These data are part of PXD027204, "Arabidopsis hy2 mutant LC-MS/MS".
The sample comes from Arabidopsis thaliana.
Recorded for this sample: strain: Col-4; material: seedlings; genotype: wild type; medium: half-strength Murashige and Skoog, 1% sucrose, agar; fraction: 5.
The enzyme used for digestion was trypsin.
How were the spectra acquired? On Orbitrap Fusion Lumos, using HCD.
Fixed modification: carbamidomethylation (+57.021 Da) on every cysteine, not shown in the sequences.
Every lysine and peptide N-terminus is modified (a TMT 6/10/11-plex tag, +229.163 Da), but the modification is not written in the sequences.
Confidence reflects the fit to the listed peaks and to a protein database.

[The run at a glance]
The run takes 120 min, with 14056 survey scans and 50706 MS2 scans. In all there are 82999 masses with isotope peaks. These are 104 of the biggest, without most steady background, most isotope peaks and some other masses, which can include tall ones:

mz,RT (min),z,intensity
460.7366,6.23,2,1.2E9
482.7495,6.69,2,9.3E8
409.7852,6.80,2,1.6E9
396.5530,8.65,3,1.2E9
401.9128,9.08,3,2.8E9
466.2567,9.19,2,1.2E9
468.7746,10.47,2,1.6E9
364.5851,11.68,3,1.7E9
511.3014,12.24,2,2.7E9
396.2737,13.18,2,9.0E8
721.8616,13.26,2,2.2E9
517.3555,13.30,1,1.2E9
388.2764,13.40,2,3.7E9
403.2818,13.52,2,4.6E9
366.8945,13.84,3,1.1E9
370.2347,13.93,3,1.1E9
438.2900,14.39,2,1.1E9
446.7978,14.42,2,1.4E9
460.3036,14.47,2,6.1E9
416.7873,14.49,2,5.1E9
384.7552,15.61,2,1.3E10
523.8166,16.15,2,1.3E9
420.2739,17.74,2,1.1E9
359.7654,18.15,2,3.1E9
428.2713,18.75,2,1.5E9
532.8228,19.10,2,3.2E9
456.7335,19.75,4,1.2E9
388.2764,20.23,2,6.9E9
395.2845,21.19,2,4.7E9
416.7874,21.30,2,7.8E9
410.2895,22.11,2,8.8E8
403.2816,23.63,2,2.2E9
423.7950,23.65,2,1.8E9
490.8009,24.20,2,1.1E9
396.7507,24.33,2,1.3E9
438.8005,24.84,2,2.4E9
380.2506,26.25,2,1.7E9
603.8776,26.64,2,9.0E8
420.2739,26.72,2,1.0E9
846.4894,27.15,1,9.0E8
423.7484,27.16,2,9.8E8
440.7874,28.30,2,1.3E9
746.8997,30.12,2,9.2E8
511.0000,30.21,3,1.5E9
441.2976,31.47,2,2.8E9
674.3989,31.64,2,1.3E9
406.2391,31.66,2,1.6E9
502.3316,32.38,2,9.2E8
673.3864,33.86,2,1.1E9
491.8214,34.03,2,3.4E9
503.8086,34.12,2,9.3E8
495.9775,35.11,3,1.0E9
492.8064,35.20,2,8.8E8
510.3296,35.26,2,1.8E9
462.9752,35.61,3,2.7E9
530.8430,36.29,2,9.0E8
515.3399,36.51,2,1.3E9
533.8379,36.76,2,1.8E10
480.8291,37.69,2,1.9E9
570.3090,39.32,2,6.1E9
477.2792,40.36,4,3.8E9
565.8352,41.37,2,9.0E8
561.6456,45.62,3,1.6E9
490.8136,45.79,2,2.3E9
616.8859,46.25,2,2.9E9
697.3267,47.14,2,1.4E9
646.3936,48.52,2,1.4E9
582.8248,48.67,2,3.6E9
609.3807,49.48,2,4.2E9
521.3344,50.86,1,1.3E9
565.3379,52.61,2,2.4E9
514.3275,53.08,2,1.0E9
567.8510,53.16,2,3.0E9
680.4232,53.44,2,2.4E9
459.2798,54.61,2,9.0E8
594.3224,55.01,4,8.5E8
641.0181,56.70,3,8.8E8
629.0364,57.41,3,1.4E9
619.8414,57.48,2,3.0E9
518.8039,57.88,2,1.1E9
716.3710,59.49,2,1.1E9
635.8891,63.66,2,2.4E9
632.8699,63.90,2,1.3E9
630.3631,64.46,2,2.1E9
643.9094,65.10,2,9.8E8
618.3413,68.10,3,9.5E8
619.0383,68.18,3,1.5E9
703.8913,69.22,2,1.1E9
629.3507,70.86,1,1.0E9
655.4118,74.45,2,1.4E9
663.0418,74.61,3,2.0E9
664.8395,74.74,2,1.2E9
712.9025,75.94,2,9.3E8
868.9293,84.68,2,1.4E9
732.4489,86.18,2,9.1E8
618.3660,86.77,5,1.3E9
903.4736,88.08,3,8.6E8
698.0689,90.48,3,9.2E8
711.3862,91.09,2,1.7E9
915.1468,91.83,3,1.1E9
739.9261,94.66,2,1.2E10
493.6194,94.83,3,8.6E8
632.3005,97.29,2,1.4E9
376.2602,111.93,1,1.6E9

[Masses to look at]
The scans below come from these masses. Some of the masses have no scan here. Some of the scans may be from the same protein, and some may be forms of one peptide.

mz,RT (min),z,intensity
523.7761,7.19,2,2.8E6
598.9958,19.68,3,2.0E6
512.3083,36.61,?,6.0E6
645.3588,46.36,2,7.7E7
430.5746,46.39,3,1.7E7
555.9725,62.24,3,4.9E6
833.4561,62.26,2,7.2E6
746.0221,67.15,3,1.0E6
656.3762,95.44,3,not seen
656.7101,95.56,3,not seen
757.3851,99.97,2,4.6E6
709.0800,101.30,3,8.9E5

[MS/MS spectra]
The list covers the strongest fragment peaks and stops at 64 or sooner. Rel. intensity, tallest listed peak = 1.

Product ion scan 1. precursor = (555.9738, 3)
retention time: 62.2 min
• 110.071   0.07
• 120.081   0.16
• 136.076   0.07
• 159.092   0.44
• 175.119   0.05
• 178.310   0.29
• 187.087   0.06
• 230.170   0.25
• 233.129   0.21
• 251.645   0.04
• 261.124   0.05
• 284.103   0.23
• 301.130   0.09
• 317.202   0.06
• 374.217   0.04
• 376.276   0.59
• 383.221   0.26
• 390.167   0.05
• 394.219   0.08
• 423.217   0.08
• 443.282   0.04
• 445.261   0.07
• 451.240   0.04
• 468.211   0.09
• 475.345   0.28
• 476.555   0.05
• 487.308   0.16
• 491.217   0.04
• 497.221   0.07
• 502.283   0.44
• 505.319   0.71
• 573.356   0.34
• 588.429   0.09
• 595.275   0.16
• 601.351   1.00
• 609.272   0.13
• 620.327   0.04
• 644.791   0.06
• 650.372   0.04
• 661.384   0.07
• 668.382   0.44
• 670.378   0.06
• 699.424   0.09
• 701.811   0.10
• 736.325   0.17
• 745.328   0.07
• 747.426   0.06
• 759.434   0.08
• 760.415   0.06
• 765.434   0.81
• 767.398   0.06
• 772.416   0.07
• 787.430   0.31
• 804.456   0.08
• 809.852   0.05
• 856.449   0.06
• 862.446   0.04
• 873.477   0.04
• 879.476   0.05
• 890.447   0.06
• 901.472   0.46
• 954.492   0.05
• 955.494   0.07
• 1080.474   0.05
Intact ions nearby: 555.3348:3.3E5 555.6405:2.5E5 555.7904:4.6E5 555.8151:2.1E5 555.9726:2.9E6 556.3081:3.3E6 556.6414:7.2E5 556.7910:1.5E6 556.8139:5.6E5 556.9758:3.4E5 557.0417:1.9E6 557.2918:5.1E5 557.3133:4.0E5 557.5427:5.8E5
Top hit: SQGVWNPYEK, 0.99
Source protein: Protein kinase domain-containing protein (AXX17_At5g16450, A0A178UAA2)
Peak assignments: 136.076 -> immonium Y, 159.092 -> immonium W, 230.170 -> whole tag, 233.129 -> int. PY-CO, 261.124 -> int. PY, 301.130 -> int. WN, 317.202 -> b1, 374.217 -> y4-H2O 2+, 376.276 -> y1, 383.221 -> y4 2+, 390.167 -> int. PYE, 445.261 -> b2, 487.308 -> y2-H2O, 502.283 -> b3, 505.319 -> y2, 573.356 -> a4, 601.351 -> b4, 650.372 -> y3-H2O, 668.382 -> y3, 747.426 -> y4-H2O, 759.434 -> a5, 765.434 -> y4, 787.430 -> b5, 862.446 -> y5-NH3, 873.477 -> a6, 879.476 -> y5, 901.472 -> b6

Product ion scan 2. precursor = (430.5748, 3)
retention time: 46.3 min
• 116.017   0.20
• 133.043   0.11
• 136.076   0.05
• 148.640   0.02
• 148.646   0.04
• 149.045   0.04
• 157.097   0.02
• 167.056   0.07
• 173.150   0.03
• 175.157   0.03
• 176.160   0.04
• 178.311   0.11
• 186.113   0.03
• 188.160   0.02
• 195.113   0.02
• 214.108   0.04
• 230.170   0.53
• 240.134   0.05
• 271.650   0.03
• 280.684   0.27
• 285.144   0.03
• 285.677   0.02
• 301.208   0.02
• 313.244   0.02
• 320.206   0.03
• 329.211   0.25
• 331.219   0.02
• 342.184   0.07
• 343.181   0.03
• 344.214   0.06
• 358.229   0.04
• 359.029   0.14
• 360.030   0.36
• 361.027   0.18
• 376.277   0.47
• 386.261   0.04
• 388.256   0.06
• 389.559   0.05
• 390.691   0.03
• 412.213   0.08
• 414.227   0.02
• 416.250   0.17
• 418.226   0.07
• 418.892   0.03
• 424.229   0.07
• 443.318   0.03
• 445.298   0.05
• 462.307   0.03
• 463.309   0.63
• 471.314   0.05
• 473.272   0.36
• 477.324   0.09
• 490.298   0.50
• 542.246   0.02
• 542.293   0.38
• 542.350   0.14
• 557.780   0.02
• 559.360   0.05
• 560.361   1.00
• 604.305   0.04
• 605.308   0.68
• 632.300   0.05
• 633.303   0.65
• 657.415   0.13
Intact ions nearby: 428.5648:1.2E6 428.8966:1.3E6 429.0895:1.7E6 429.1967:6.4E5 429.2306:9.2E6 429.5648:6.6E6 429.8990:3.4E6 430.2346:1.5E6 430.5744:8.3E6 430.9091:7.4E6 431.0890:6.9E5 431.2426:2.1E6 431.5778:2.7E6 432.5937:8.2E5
Top hit: WGCPPSK, 0.99
Source protein: (S)-ureidoglycine aminohydrolase cupin domain-containing protein (AN1_LOCUS17616, A0A654FMZ3)
Peak assignments: 133.043 -> immonium C(cam), 195.113 -> int. PP, 230.170 -> whole tag, 280.684 -> y3 2+, 320.206 -> y4-H2O 2+, 329.211 -> y4 2+, 376.277 -> y1, 388.256 -> a1, 416.250 -> b1, 445.298 -> y2-H2O, 463.309 -> y2, 473.272 -> b2, 542.350 -> y3-H2O, 560.361 -> y3, 605.308 -> a3, 633.303 -> b3, 657.415 -> y4

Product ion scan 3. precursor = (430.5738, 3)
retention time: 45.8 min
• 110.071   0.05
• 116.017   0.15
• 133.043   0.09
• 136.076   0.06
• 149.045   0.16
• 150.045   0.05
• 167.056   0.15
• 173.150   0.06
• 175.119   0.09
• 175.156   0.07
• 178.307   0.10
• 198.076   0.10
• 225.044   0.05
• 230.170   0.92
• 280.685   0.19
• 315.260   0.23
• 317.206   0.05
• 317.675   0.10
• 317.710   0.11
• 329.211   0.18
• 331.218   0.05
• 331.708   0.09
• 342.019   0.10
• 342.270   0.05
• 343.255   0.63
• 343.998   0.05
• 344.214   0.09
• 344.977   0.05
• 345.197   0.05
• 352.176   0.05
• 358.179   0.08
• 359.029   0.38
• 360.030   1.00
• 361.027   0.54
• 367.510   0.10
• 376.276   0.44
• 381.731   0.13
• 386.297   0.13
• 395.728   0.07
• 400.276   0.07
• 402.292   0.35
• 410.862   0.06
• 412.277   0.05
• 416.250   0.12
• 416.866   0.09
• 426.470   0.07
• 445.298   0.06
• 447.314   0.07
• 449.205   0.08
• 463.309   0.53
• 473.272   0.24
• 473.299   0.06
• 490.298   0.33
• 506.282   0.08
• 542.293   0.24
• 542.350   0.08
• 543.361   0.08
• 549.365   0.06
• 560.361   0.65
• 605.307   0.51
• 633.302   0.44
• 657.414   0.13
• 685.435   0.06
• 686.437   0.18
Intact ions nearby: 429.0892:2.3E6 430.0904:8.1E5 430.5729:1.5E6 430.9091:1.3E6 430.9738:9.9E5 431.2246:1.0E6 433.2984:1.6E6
The same precursor as scan 2. The peaks in common include that scan's b2, b3, y1, y2, y3, y3 2+, y4 and y4 2+.
Top hit: WGCPPSK, 0.99
Source protein: (S)-ureidoglycine aminohydrolase cupin domain-containing protein (AN1_LOCUS17616, A0A654FMZ3)
Peak assignments: 133.043 -> immonium C(cam), 230.170 -> whole tag, 280.685 -> y3 2+, 329.211 -> y4 2+, 376.276 -> y1, 416.250 -> b1, 445.298 -> y2-H2O, 463.309 -> y2, 473.272 -> b2, 542.350 -> y3-H2O, 560.361 -> y3, 605.307 -> a3, 633.302 -> b3, 657.414 -> y4

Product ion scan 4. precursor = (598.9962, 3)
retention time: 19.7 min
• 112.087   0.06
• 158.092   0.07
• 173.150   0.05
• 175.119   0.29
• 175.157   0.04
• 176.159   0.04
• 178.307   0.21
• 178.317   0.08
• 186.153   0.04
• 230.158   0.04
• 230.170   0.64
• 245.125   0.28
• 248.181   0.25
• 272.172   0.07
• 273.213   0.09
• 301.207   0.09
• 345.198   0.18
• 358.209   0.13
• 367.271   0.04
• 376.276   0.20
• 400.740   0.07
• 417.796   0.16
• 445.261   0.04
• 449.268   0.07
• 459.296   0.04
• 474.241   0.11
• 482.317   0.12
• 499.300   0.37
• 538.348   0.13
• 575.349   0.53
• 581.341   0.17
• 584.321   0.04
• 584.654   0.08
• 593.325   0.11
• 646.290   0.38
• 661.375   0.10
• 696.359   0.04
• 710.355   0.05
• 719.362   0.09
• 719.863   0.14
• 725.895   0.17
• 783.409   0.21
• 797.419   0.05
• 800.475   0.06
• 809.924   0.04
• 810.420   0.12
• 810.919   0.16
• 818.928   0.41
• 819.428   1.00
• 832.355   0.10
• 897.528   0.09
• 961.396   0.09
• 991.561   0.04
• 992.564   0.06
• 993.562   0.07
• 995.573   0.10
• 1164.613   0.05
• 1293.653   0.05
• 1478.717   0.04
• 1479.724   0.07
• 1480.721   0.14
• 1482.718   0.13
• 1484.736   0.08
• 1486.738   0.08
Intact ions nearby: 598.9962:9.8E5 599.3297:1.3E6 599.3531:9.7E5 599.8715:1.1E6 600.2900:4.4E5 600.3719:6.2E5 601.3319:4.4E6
Top hit: DEGDGEETKK, 0.99
Source protein: LOW protein: zinc finger CCCH domain protein (MYN8.5, Q9LV05)
Peak assignments: 230.170 -> whole tag, 345.198 -> b1, 367.271 -> y2 2+, 376.276 -> y1, 417.796 -> y3 2+, 474.241 -> b2, 482.317 -> y4 2+, 575.349 -> y6 2+, 593.325 -> parent-NH3 3+, 646.290 -> b4, 661.375 -> y8 2+, 710.355 -> b9 2+, 725.895 -> y9 2+, 832.355 -> b6, 961.396 -> b7

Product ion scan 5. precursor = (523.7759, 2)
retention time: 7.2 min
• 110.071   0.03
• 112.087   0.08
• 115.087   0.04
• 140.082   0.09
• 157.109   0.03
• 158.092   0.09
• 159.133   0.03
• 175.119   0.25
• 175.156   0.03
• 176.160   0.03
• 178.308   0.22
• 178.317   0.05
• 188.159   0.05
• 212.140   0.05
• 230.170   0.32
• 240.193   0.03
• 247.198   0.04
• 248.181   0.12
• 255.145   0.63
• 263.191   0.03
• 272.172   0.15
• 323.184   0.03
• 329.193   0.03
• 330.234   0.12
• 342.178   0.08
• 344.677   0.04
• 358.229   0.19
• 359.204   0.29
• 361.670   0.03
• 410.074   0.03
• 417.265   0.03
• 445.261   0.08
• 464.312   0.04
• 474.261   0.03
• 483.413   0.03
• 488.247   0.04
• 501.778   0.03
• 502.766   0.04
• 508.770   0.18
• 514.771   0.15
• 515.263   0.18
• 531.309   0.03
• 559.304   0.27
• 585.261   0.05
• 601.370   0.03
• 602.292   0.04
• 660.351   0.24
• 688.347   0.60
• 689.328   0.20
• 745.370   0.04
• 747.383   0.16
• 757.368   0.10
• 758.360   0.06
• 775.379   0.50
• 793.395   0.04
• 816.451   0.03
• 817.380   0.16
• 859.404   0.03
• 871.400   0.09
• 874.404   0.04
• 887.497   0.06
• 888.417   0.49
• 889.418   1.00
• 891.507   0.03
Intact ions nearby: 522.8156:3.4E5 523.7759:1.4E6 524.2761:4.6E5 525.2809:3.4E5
Top hit: QSNESPR, 0.99
Source protein: T6K12.12 protein (T6K12.12, Q9M8Y2)
Peak assignments: 112.087 -> immonium R-NH3, 157.109 -> y1-H2O, 158.092 -> y1-NH3, 175.119 -> y1, 230.170 -> whole tag, 255.145 -> y2-NH3, 272.172 -> y2, 330.234 -> a1, 342.178 -> y3-NH3, 358.229 -> b1, 359.204 -> y3, 417.265 -> a2, 445.261 -> b2, 488.247 -> y4, 514.771 -> parent-H2O 2+, 515.263 -> parent-NH3 2+, 531.309 -> a3, 559.304 -> b3, 585.261 -> y5-NH3, 602.292 -> y5, 660.351 -> a4, 688.347 -> b4, 689.328 -> y6, 747.383 -> a5, 757.368 -> b5-H2O, 775.379 -> b5

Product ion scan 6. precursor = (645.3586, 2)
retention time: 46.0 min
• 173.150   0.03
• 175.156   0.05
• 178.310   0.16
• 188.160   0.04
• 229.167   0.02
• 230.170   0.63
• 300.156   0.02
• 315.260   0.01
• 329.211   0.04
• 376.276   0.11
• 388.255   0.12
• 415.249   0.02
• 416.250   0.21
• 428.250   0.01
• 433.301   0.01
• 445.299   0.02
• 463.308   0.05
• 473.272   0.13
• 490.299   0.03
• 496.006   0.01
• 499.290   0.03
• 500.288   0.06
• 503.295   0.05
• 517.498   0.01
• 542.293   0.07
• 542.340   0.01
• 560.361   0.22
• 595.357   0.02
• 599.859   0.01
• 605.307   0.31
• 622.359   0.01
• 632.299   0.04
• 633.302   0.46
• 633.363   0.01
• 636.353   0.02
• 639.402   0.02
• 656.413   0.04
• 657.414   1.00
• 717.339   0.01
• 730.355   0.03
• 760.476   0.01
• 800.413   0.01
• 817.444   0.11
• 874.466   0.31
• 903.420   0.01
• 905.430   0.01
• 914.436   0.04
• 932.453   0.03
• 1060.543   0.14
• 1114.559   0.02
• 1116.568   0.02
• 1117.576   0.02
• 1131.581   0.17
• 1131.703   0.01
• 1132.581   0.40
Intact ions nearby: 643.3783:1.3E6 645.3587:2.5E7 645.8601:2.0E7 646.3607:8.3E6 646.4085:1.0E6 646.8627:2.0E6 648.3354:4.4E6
Same neutral mass as scan 2, in a different charge state and at about the same time. Recurring here: scan 2's b1, b2, b3, y1, y2, y3, y4 and y4 2+.
Top hit: WGCPPSK, 0.99
Source protein: (S)-ureidoglycine aminohydrolase cupin domain-containing protein (AN1_LOCUS17616, A0A654FMZ3)
Peak assignments: 230.170 -> whole tag, 329.211 -> y4 2+, 376.276 -> y1, 388.255 -> a1, 416.250 -> b1, 445.299 -> y2-H2O, 463.308 -> y2, 473.272 -> b2, 560.361 -> y3, 605.307 -> a3, 633.302 -> b3, 636.353 -> parent-H2O 2+, 639.402 -> y4-H2O, 657.414 -> y4, 730.355 -> b4, 800.413 -> y5-NH3, 817.444 -> y5, 874.466 -> y6, 914.436 -> b6

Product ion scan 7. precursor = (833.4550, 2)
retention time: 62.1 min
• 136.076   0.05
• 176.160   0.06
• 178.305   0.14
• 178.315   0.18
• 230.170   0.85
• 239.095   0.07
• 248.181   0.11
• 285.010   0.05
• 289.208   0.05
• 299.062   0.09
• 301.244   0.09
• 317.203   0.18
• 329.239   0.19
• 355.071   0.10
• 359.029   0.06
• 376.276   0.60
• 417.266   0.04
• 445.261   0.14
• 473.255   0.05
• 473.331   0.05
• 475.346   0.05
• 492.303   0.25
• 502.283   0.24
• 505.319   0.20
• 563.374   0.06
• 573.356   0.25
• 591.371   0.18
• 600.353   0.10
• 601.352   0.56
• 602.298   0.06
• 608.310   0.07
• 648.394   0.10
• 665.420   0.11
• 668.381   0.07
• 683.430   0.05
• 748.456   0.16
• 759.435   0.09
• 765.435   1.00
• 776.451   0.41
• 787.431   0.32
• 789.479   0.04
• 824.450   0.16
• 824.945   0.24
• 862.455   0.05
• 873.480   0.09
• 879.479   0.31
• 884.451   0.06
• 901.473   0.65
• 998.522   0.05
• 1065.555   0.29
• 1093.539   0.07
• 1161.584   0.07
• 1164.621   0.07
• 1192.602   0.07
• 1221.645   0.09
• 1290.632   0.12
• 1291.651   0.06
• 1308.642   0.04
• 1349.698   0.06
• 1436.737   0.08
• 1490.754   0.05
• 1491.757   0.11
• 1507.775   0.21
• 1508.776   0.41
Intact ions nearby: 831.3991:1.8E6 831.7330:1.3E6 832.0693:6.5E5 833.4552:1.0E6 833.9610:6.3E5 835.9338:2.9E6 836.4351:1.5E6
The same neutral mass as scan 1, at another charge and at about the same time. Shared peaks include that scan's b4, b5, b6, y1, y2, y3, y4 and y5.
Top hit: SQGVWNPYEK, 0.99
Source protein: Protein kinase domain-containing protein (AXX17_At5g16450, A0A178UAA2)
Peak assignments: 136.076 -> immonium Y, 230.170 -> whole tag, 289.208 -> a1, 317.203 -> b1, 376.276 -> y1, 417.266 -> a2, 445.261 -> b2, 502.283 -> b3, 505.319 -> y2, 573.356 -> a4, 601.352 -> b4, 668.381 -> y3, 759.435 -> a5, 765.435 -> y4, 787.431 -> b5, 824.450 -> parent-H2O 2+, 824.945 -> parent-NH3 2+, 862.455 -> y5-NH3, 873.480 -> a6, 879.479 -> y5, 884.451 -> b6-NH3, 901.473 -> b6, 998.522 -> b7, 1065.555 -> y6, 1161.584 -> b8, 1164.621 -> y7, 1221.645 -> y8, 1290.632 -> b9, 1349.698 -> y9

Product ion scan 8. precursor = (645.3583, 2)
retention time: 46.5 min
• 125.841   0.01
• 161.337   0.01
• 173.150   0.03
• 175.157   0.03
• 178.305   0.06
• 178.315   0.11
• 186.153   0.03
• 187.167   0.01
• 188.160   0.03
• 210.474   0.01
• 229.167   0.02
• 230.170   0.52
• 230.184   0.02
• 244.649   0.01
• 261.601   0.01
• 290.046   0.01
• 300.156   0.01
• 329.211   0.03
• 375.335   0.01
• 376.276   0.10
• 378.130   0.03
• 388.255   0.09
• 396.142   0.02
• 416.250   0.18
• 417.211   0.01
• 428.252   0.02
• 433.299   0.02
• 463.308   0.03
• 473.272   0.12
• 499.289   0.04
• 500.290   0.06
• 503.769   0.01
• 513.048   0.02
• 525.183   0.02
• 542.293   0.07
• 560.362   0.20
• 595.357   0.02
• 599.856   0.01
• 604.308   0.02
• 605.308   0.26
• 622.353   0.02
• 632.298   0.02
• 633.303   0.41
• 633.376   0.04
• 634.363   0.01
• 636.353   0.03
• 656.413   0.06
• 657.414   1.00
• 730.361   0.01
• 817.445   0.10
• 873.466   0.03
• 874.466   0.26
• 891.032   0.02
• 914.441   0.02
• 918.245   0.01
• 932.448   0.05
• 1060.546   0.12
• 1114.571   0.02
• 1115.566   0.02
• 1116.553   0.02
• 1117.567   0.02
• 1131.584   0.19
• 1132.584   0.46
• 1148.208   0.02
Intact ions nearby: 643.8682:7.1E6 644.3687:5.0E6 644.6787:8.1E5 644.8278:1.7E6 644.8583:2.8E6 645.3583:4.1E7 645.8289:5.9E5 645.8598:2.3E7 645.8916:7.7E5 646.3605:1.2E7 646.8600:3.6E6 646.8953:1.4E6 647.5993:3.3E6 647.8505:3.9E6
Same neutral mass as scan 2, in a different charge state and at about the same time. The peaks in common include that scan's b1, b2, b3, y1, y2, y3, y4 and y4 2+.
Top hit: WGCPPSK, 0.99
Source protein: (S)-ureidoglycine aminohydrolase cupin domain-containing protein (AN1_LOCUS17616, A0A654FMZ3)
Peak assignments: 230.170 -> whole tag, 329.211 -> y4 2+, 376.276 -> y1, 388.255 -> a1, 416.250 -> b1, 463.308 -> y2, 473.272 -> b2, 560.362 -> y3, 605.308 -> a3, 633.303 -> b3, 636.353 -> parent-H2O 2+, 657.414 -> y4, 730.361 -> b4, 817.445 -> y5, 874.466 -> y6, 914.441 -> b6

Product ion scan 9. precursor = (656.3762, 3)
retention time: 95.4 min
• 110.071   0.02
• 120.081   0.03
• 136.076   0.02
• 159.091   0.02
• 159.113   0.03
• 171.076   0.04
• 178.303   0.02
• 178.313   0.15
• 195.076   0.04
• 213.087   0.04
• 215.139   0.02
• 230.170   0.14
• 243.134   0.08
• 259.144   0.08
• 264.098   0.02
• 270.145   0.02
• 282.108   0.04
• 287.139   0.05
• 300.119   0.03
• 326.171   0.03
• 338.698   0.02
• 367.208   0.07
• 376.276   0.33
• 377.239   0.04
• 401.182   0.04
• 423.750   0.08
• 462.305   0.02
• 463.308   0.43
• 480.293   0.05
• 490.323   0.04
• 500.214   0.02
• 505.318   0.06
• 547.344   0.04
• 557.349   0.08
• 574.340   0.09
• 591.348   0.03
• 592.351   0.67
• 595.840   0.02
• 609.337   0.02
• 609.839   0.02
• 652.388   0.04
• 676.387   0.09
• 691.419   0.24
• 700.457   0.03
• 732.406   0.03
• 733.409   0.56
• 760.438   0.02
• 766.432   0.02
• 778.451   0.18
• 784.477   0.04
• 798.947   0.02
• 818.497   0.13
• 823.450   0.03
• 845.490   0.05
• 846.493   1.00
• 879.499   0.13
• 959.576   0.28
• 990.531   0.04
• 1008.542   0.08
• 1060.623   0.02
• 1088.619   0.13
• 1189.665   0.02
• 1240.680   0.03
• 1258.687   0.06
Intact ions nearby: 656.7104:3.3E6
Top hit: FLGEGLIETSVESK, 0.99
Source protein: T6K12.12 protein (T6K12.12, Q9M8Y2)
Peak assignments: 120.081 -> immonium F, 215.139 -> int. IE-CO, 230.170 -> whole tag, 243.134 -> int. IE, 376.276 -> y1, 377.239 -> b1, 463.308 -> y2, 490.323 -> b2, 547.344 -> b3, 574.340 -> y3-H2O, 592.351 -> y3, 676.387 -> b4, 691.419 -> y4, 733.409 -> b5, 760.438 -> y5-H2O, 778.451 -> y5, 818.497 -> a6, 846.493 -> b6, 879.499 -> y6, 959.576 -> b7, 990.531 -> y7-H2O, 1008.542 -> y7, 1060.623 -> a8, 1088.619 -> b8, 1189.665 -> b9, 1258.687 -> b10-H2O

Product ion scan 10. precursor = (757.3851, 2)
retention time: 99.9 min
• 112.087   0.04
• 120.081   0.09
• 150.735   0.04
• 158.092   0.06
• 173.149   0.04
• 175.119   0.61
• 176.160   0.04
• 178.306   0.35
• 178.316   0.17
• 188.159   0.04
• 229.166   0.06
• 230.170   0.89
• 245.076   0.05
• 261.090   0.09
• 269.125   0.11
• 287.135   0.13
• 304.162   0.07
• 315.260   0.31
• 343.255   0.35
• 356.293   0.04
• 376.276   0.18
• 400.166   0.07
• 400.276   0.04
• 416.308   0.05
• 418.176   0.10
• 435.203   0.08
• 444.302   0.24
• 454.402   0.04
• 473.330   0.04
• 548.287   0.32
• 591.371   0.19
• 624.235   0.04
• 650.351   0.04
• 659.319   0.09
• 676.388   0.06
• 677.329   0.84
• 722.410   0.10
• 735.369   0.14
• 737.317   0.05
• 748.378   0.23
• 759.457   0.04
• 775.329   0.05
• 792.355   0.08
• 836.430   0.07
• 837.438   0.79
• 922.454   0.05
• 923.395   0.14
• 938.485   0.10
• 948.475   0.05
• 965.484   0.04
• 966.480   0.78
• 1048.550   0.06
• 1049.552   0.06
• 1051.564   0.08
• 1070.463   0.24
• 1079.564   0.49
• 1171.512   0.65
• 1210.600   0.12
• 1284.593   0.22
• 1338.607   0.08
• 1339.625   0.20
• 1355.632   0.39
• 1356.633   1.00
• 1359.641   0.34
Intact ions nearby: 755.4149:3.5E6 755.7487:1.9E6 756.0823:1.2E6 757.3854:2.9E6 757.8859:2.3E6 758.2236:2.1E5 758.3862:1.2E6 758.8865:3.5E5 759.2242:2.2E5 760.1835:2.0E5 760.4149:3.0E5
Top hit: LTFMDELMER, 0.99
Source protein: T6K12.12 protein (T6K12.12, Q9M8Y2)
Peak assignments: 112.087 -> immonium R-NH3, 120.081 -> immonium F, 158.092 -> y1-NH3, 175.119 -> y1, 230.170 -> whole tag, 245.076 -> int. DE, 261.090 -> int. ME, 287.135 -> y2-NH3, 304.162 -> y2, 315.260 -> a1, 343.255 -> b1, 416.308 -> a2, 418.176 -> y3-NH3, 435.203 -> y3, 444.302 -> b2, 548.287 -> y4, 591.371 -> b3, 659.319 -> y5-H2O, 677.329 -> y5, 722.410 -> b4, 748.378 -> parent-H2O 2+, 775.329 -> y6-NH3, 792.355 -> y6, 837.438 -> b5, 923.395 -> y7, 938.485 -> a6, 948.475 -> b6-H2O, 966.480 -> b6, 1051.564 -> a7, 1070.463 -> y8, 1079.564 -> b7, 1171.512 -> y9, 1210.600 -> b8

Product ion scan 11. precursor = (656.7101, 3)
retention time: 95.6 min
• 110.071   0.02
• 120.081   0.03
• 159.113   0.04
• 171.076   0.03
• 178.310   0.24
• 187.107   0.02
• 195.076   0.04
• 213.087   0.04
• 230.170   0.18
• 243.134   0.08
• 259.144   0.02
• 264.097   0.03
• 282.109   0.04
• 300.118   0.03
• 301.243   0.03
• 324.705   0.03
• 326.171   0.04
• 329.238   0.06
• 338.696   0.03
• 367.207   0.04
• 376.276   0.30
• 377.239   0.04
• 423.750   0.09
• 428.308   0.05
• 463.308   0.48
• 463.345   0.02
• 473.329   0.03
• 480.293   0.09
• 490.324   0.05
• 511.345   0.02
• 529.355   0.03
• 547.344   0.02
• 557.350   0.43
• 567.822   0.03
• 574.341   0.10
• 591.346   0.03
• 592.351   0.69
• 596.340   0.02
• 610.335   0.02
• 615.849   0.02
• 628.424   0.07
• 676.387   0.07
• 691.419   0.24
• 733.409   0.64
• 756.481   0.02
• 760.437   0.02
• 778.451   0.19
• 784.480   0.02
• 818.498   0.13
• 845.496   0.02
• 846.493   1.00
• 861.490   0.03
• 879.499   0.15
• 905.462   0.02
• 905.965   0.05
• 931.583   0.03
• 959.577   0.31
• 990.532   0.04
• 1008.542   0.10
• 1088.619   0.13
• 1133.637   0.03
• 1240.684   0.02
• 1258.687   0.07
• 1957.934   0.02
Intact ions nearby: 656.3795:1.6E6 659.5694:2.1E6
Top hit: FLGEGLIETSVESK picked at isotope +1, 0.99
Source protein: T6K12.12 protein (T6K12.12, Q9M8Y2)
Peak assignments: 120.081 -> immonium F, 159.113 -> int. SV-CO, 187.107 -> int. SV, 230.170 -> whole tag, 243.134 -> int. IE, 376.276 -> y1, 377.239 -> b1, 463.308 -> y2, 490.324 -> b2, 547.344 -> b3, 574.341 -> y3-H2O, 592.351 -> y3, 676.387 -> b4, 691.419 -> y4, 733.409 -> b5, 760.437 -> y5-H2O, 778.451 -> y5, 818.498 -> a6, 846.493 -> b6, 861.490 -> y6-H2O, 879.499 -> y6, 931.583 -> a7, 959.577 -> b7, 990.532 -> y7-H2O, 1008.542 -> y7, 1088.619 -> b8, 1258.687 -> b10-H2O

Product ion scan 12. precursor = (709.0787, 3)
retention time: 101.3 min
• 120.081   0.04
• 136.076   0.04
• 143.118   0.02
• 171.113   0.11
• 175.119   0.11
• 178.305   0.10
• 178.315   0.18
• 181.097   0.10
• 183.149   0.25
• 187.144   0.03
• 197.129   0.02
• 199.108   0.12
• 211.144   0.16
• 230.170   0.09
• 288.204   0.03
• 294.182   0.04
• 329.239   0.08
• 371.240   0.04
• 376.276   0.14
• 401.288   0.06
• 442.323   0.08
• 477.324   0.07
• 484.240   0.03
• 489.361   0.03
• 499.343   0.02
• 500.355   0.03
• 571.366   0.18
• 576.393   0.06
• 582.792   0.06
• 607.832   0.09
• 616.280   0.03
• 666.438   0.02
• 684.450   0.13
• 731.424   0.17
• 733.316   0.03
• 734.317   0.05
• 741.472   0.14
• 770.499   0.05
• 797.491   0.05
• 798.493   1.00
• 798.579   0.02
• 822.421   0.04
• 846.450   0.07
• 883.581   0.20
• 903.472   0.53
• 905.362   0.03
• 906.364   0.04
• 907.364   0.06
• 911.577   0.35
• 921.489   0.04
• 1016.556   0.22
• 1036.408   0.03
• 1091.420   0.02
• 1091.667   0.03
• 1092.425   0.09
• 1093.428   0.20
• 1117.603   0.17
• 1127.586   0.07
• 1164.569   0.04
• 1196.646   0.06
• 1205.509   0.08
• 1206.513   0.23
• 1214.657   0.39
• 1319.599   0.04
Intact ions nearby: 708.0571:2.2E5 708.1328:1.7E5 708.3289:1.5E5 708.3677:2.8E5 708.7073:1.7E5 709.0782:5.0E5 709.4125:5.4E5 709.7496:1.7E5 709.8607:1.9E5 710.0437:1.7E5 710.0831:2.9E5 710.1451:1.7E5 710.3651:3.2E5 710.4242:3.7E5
Top hit: VIELGGIPTIGDCAVILR, 0.99
Source protein: T6K12.12 protein (T6K12.12, Q9M8Y2)
Peak assignments: 143.118 -> int. LG-CO, 171.113 -> int. LG, 175.119 -> y1, 181.097 -> int. PT-H2O, 183.149 -> int. IP-CO, 199.108 -> int. PT, 211.144 -> int. IP, 230.170 -> whole tag, 288.204 -> y2, 329.239 -> b1, 401.288 -> y3, 442.323 -> b2, 484.240 -> int. PTIGD, 500.355 -> y4, 571.366 -> b3, 607.832 -> y11 2+, 666.438 -> b4-H2O, 684.450 -> b4, 731.424 -> y6, 741.472 -> b5, 770.499 -> a6, 798.493 -> b6, 846.450 -> y7, 883.581 -> a7, 903.472 -> y8, 911.577 -> b7, 1016.556 -> y9, 1091.667 -> b9-H2O, 1117.603 -> y10, 1196.646 -> y11-H2O, 1214.657 -> y11

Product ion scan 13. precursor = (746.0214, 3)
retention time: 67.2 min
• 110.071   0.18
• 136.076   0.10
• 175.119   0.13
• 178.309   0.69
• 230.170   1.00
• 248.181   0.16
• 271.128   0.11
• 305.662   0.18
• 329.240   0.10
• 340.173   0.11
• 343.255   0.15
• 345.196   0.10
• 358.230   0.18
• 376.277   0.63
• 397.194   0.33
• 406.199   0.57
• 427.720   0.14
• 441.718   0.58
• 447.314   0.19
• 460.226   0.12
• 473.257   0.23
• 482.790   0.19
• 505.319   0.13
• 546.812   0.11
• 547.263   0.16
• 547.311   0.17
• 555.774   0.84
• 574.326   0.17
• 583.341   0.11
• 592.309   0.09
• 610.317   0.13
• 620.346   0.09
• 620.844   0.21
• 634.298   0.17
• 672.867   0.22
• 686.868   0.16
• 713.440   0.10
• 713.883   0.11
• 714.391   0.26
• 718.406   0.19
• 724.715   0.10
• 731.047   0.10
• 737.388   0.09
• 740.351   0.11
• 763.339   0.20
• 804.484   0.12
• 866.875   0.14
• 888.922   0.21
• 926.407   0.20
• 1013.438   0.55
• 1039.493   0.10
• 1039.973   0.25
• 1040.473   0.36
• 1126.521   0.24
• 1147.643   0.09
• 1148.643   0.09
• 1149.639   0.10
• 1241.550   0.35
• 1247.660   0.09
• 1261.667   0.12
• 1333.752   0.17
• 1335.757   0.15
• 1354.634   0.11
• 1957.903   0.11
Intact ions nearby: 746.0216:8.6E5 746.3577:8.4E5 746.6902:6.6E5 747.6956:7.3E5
Top hit: AGDHSNALDISYEMEAAGR, 0.99
Source protein: T6K12.12 protein (T6K12.12, Q9M8Y2)
Peak assignments: 110.071 -> immonium H, 136.076 -> immonium Y, 175.119 -> y1, 230.170 -> whole tag, 305.662 -> b4 2+, 340.173 -> b5-H2O 2+, 358.230 -> b2, 397.194 -> b6-H2O 2+, 406.199 -> b6 2+, 441.718 -> b7 2+, 473.257 -> b3, 547.263 -> b9-NH3 2+, 555.774 -> b9 2+, 592.309 -> b4-H2O, 610.317 -> b4, 634.298 -> y6, 740.351 -> parent-NH3 3+, 763.339 -> y7, 926.407 -> y8, 1013.438 -> y9, 1126.521 -> y10, 1241.550 -> y11, 1354.634 -> y12

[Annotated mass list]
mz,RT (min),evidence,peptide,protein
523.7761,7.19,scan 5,QSNESPR,T6K12.12
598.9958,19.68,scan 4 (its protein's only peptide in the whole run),DEGDGEETKK,MYN8.5 (rests on one peptide)
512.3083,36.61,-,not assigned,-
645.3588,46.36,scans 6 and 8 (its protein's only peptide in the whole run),WGCPPSK,(S)-ureidoglycine aminohydrolase cupin domain-containing protein (A0A654FMZ3) (rests on one peptide)
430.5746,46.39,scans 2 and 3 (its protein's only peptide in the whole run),WGCPPSK,(S)-ureidoglycine aminohydrolase cupin domain-containing protein (A0A654FMZ3) (rests on one peptide)
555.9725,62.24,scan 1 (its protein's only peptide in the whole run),SQGVWNPYEK,Protein kinase domain-containing protein (A0A178UAA2) (rests on one peptide)
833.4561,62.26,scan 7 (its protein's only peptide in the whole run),SQGVWNPYEK,Protein kinase domain-containing protein (A0A178UAA2) (rests on one peptide)
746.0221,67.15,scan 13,AGDHSNALDISYEMEAAGR,T6K12.12
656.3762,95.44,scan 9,FLGEGLIETSVESK,T6K12.12
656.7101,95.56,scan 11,FLGEGLIETSVESK picked at isotope +1,T6K12.12
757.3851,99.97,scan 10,LTFMDELMER,T6K12.12
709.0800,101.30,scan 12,VIELGGIPTIGDCAVILR,T6K12.12

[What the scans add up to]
- Scans 5, 9, 10, 11, 12 and 13: 5 peptides of T6K12.12 protein (T6K12.12, Q9M8Y2). These scans cover residues 74-83, 225-243, 618-631, 805-822 and 895-901 of its 913 residues.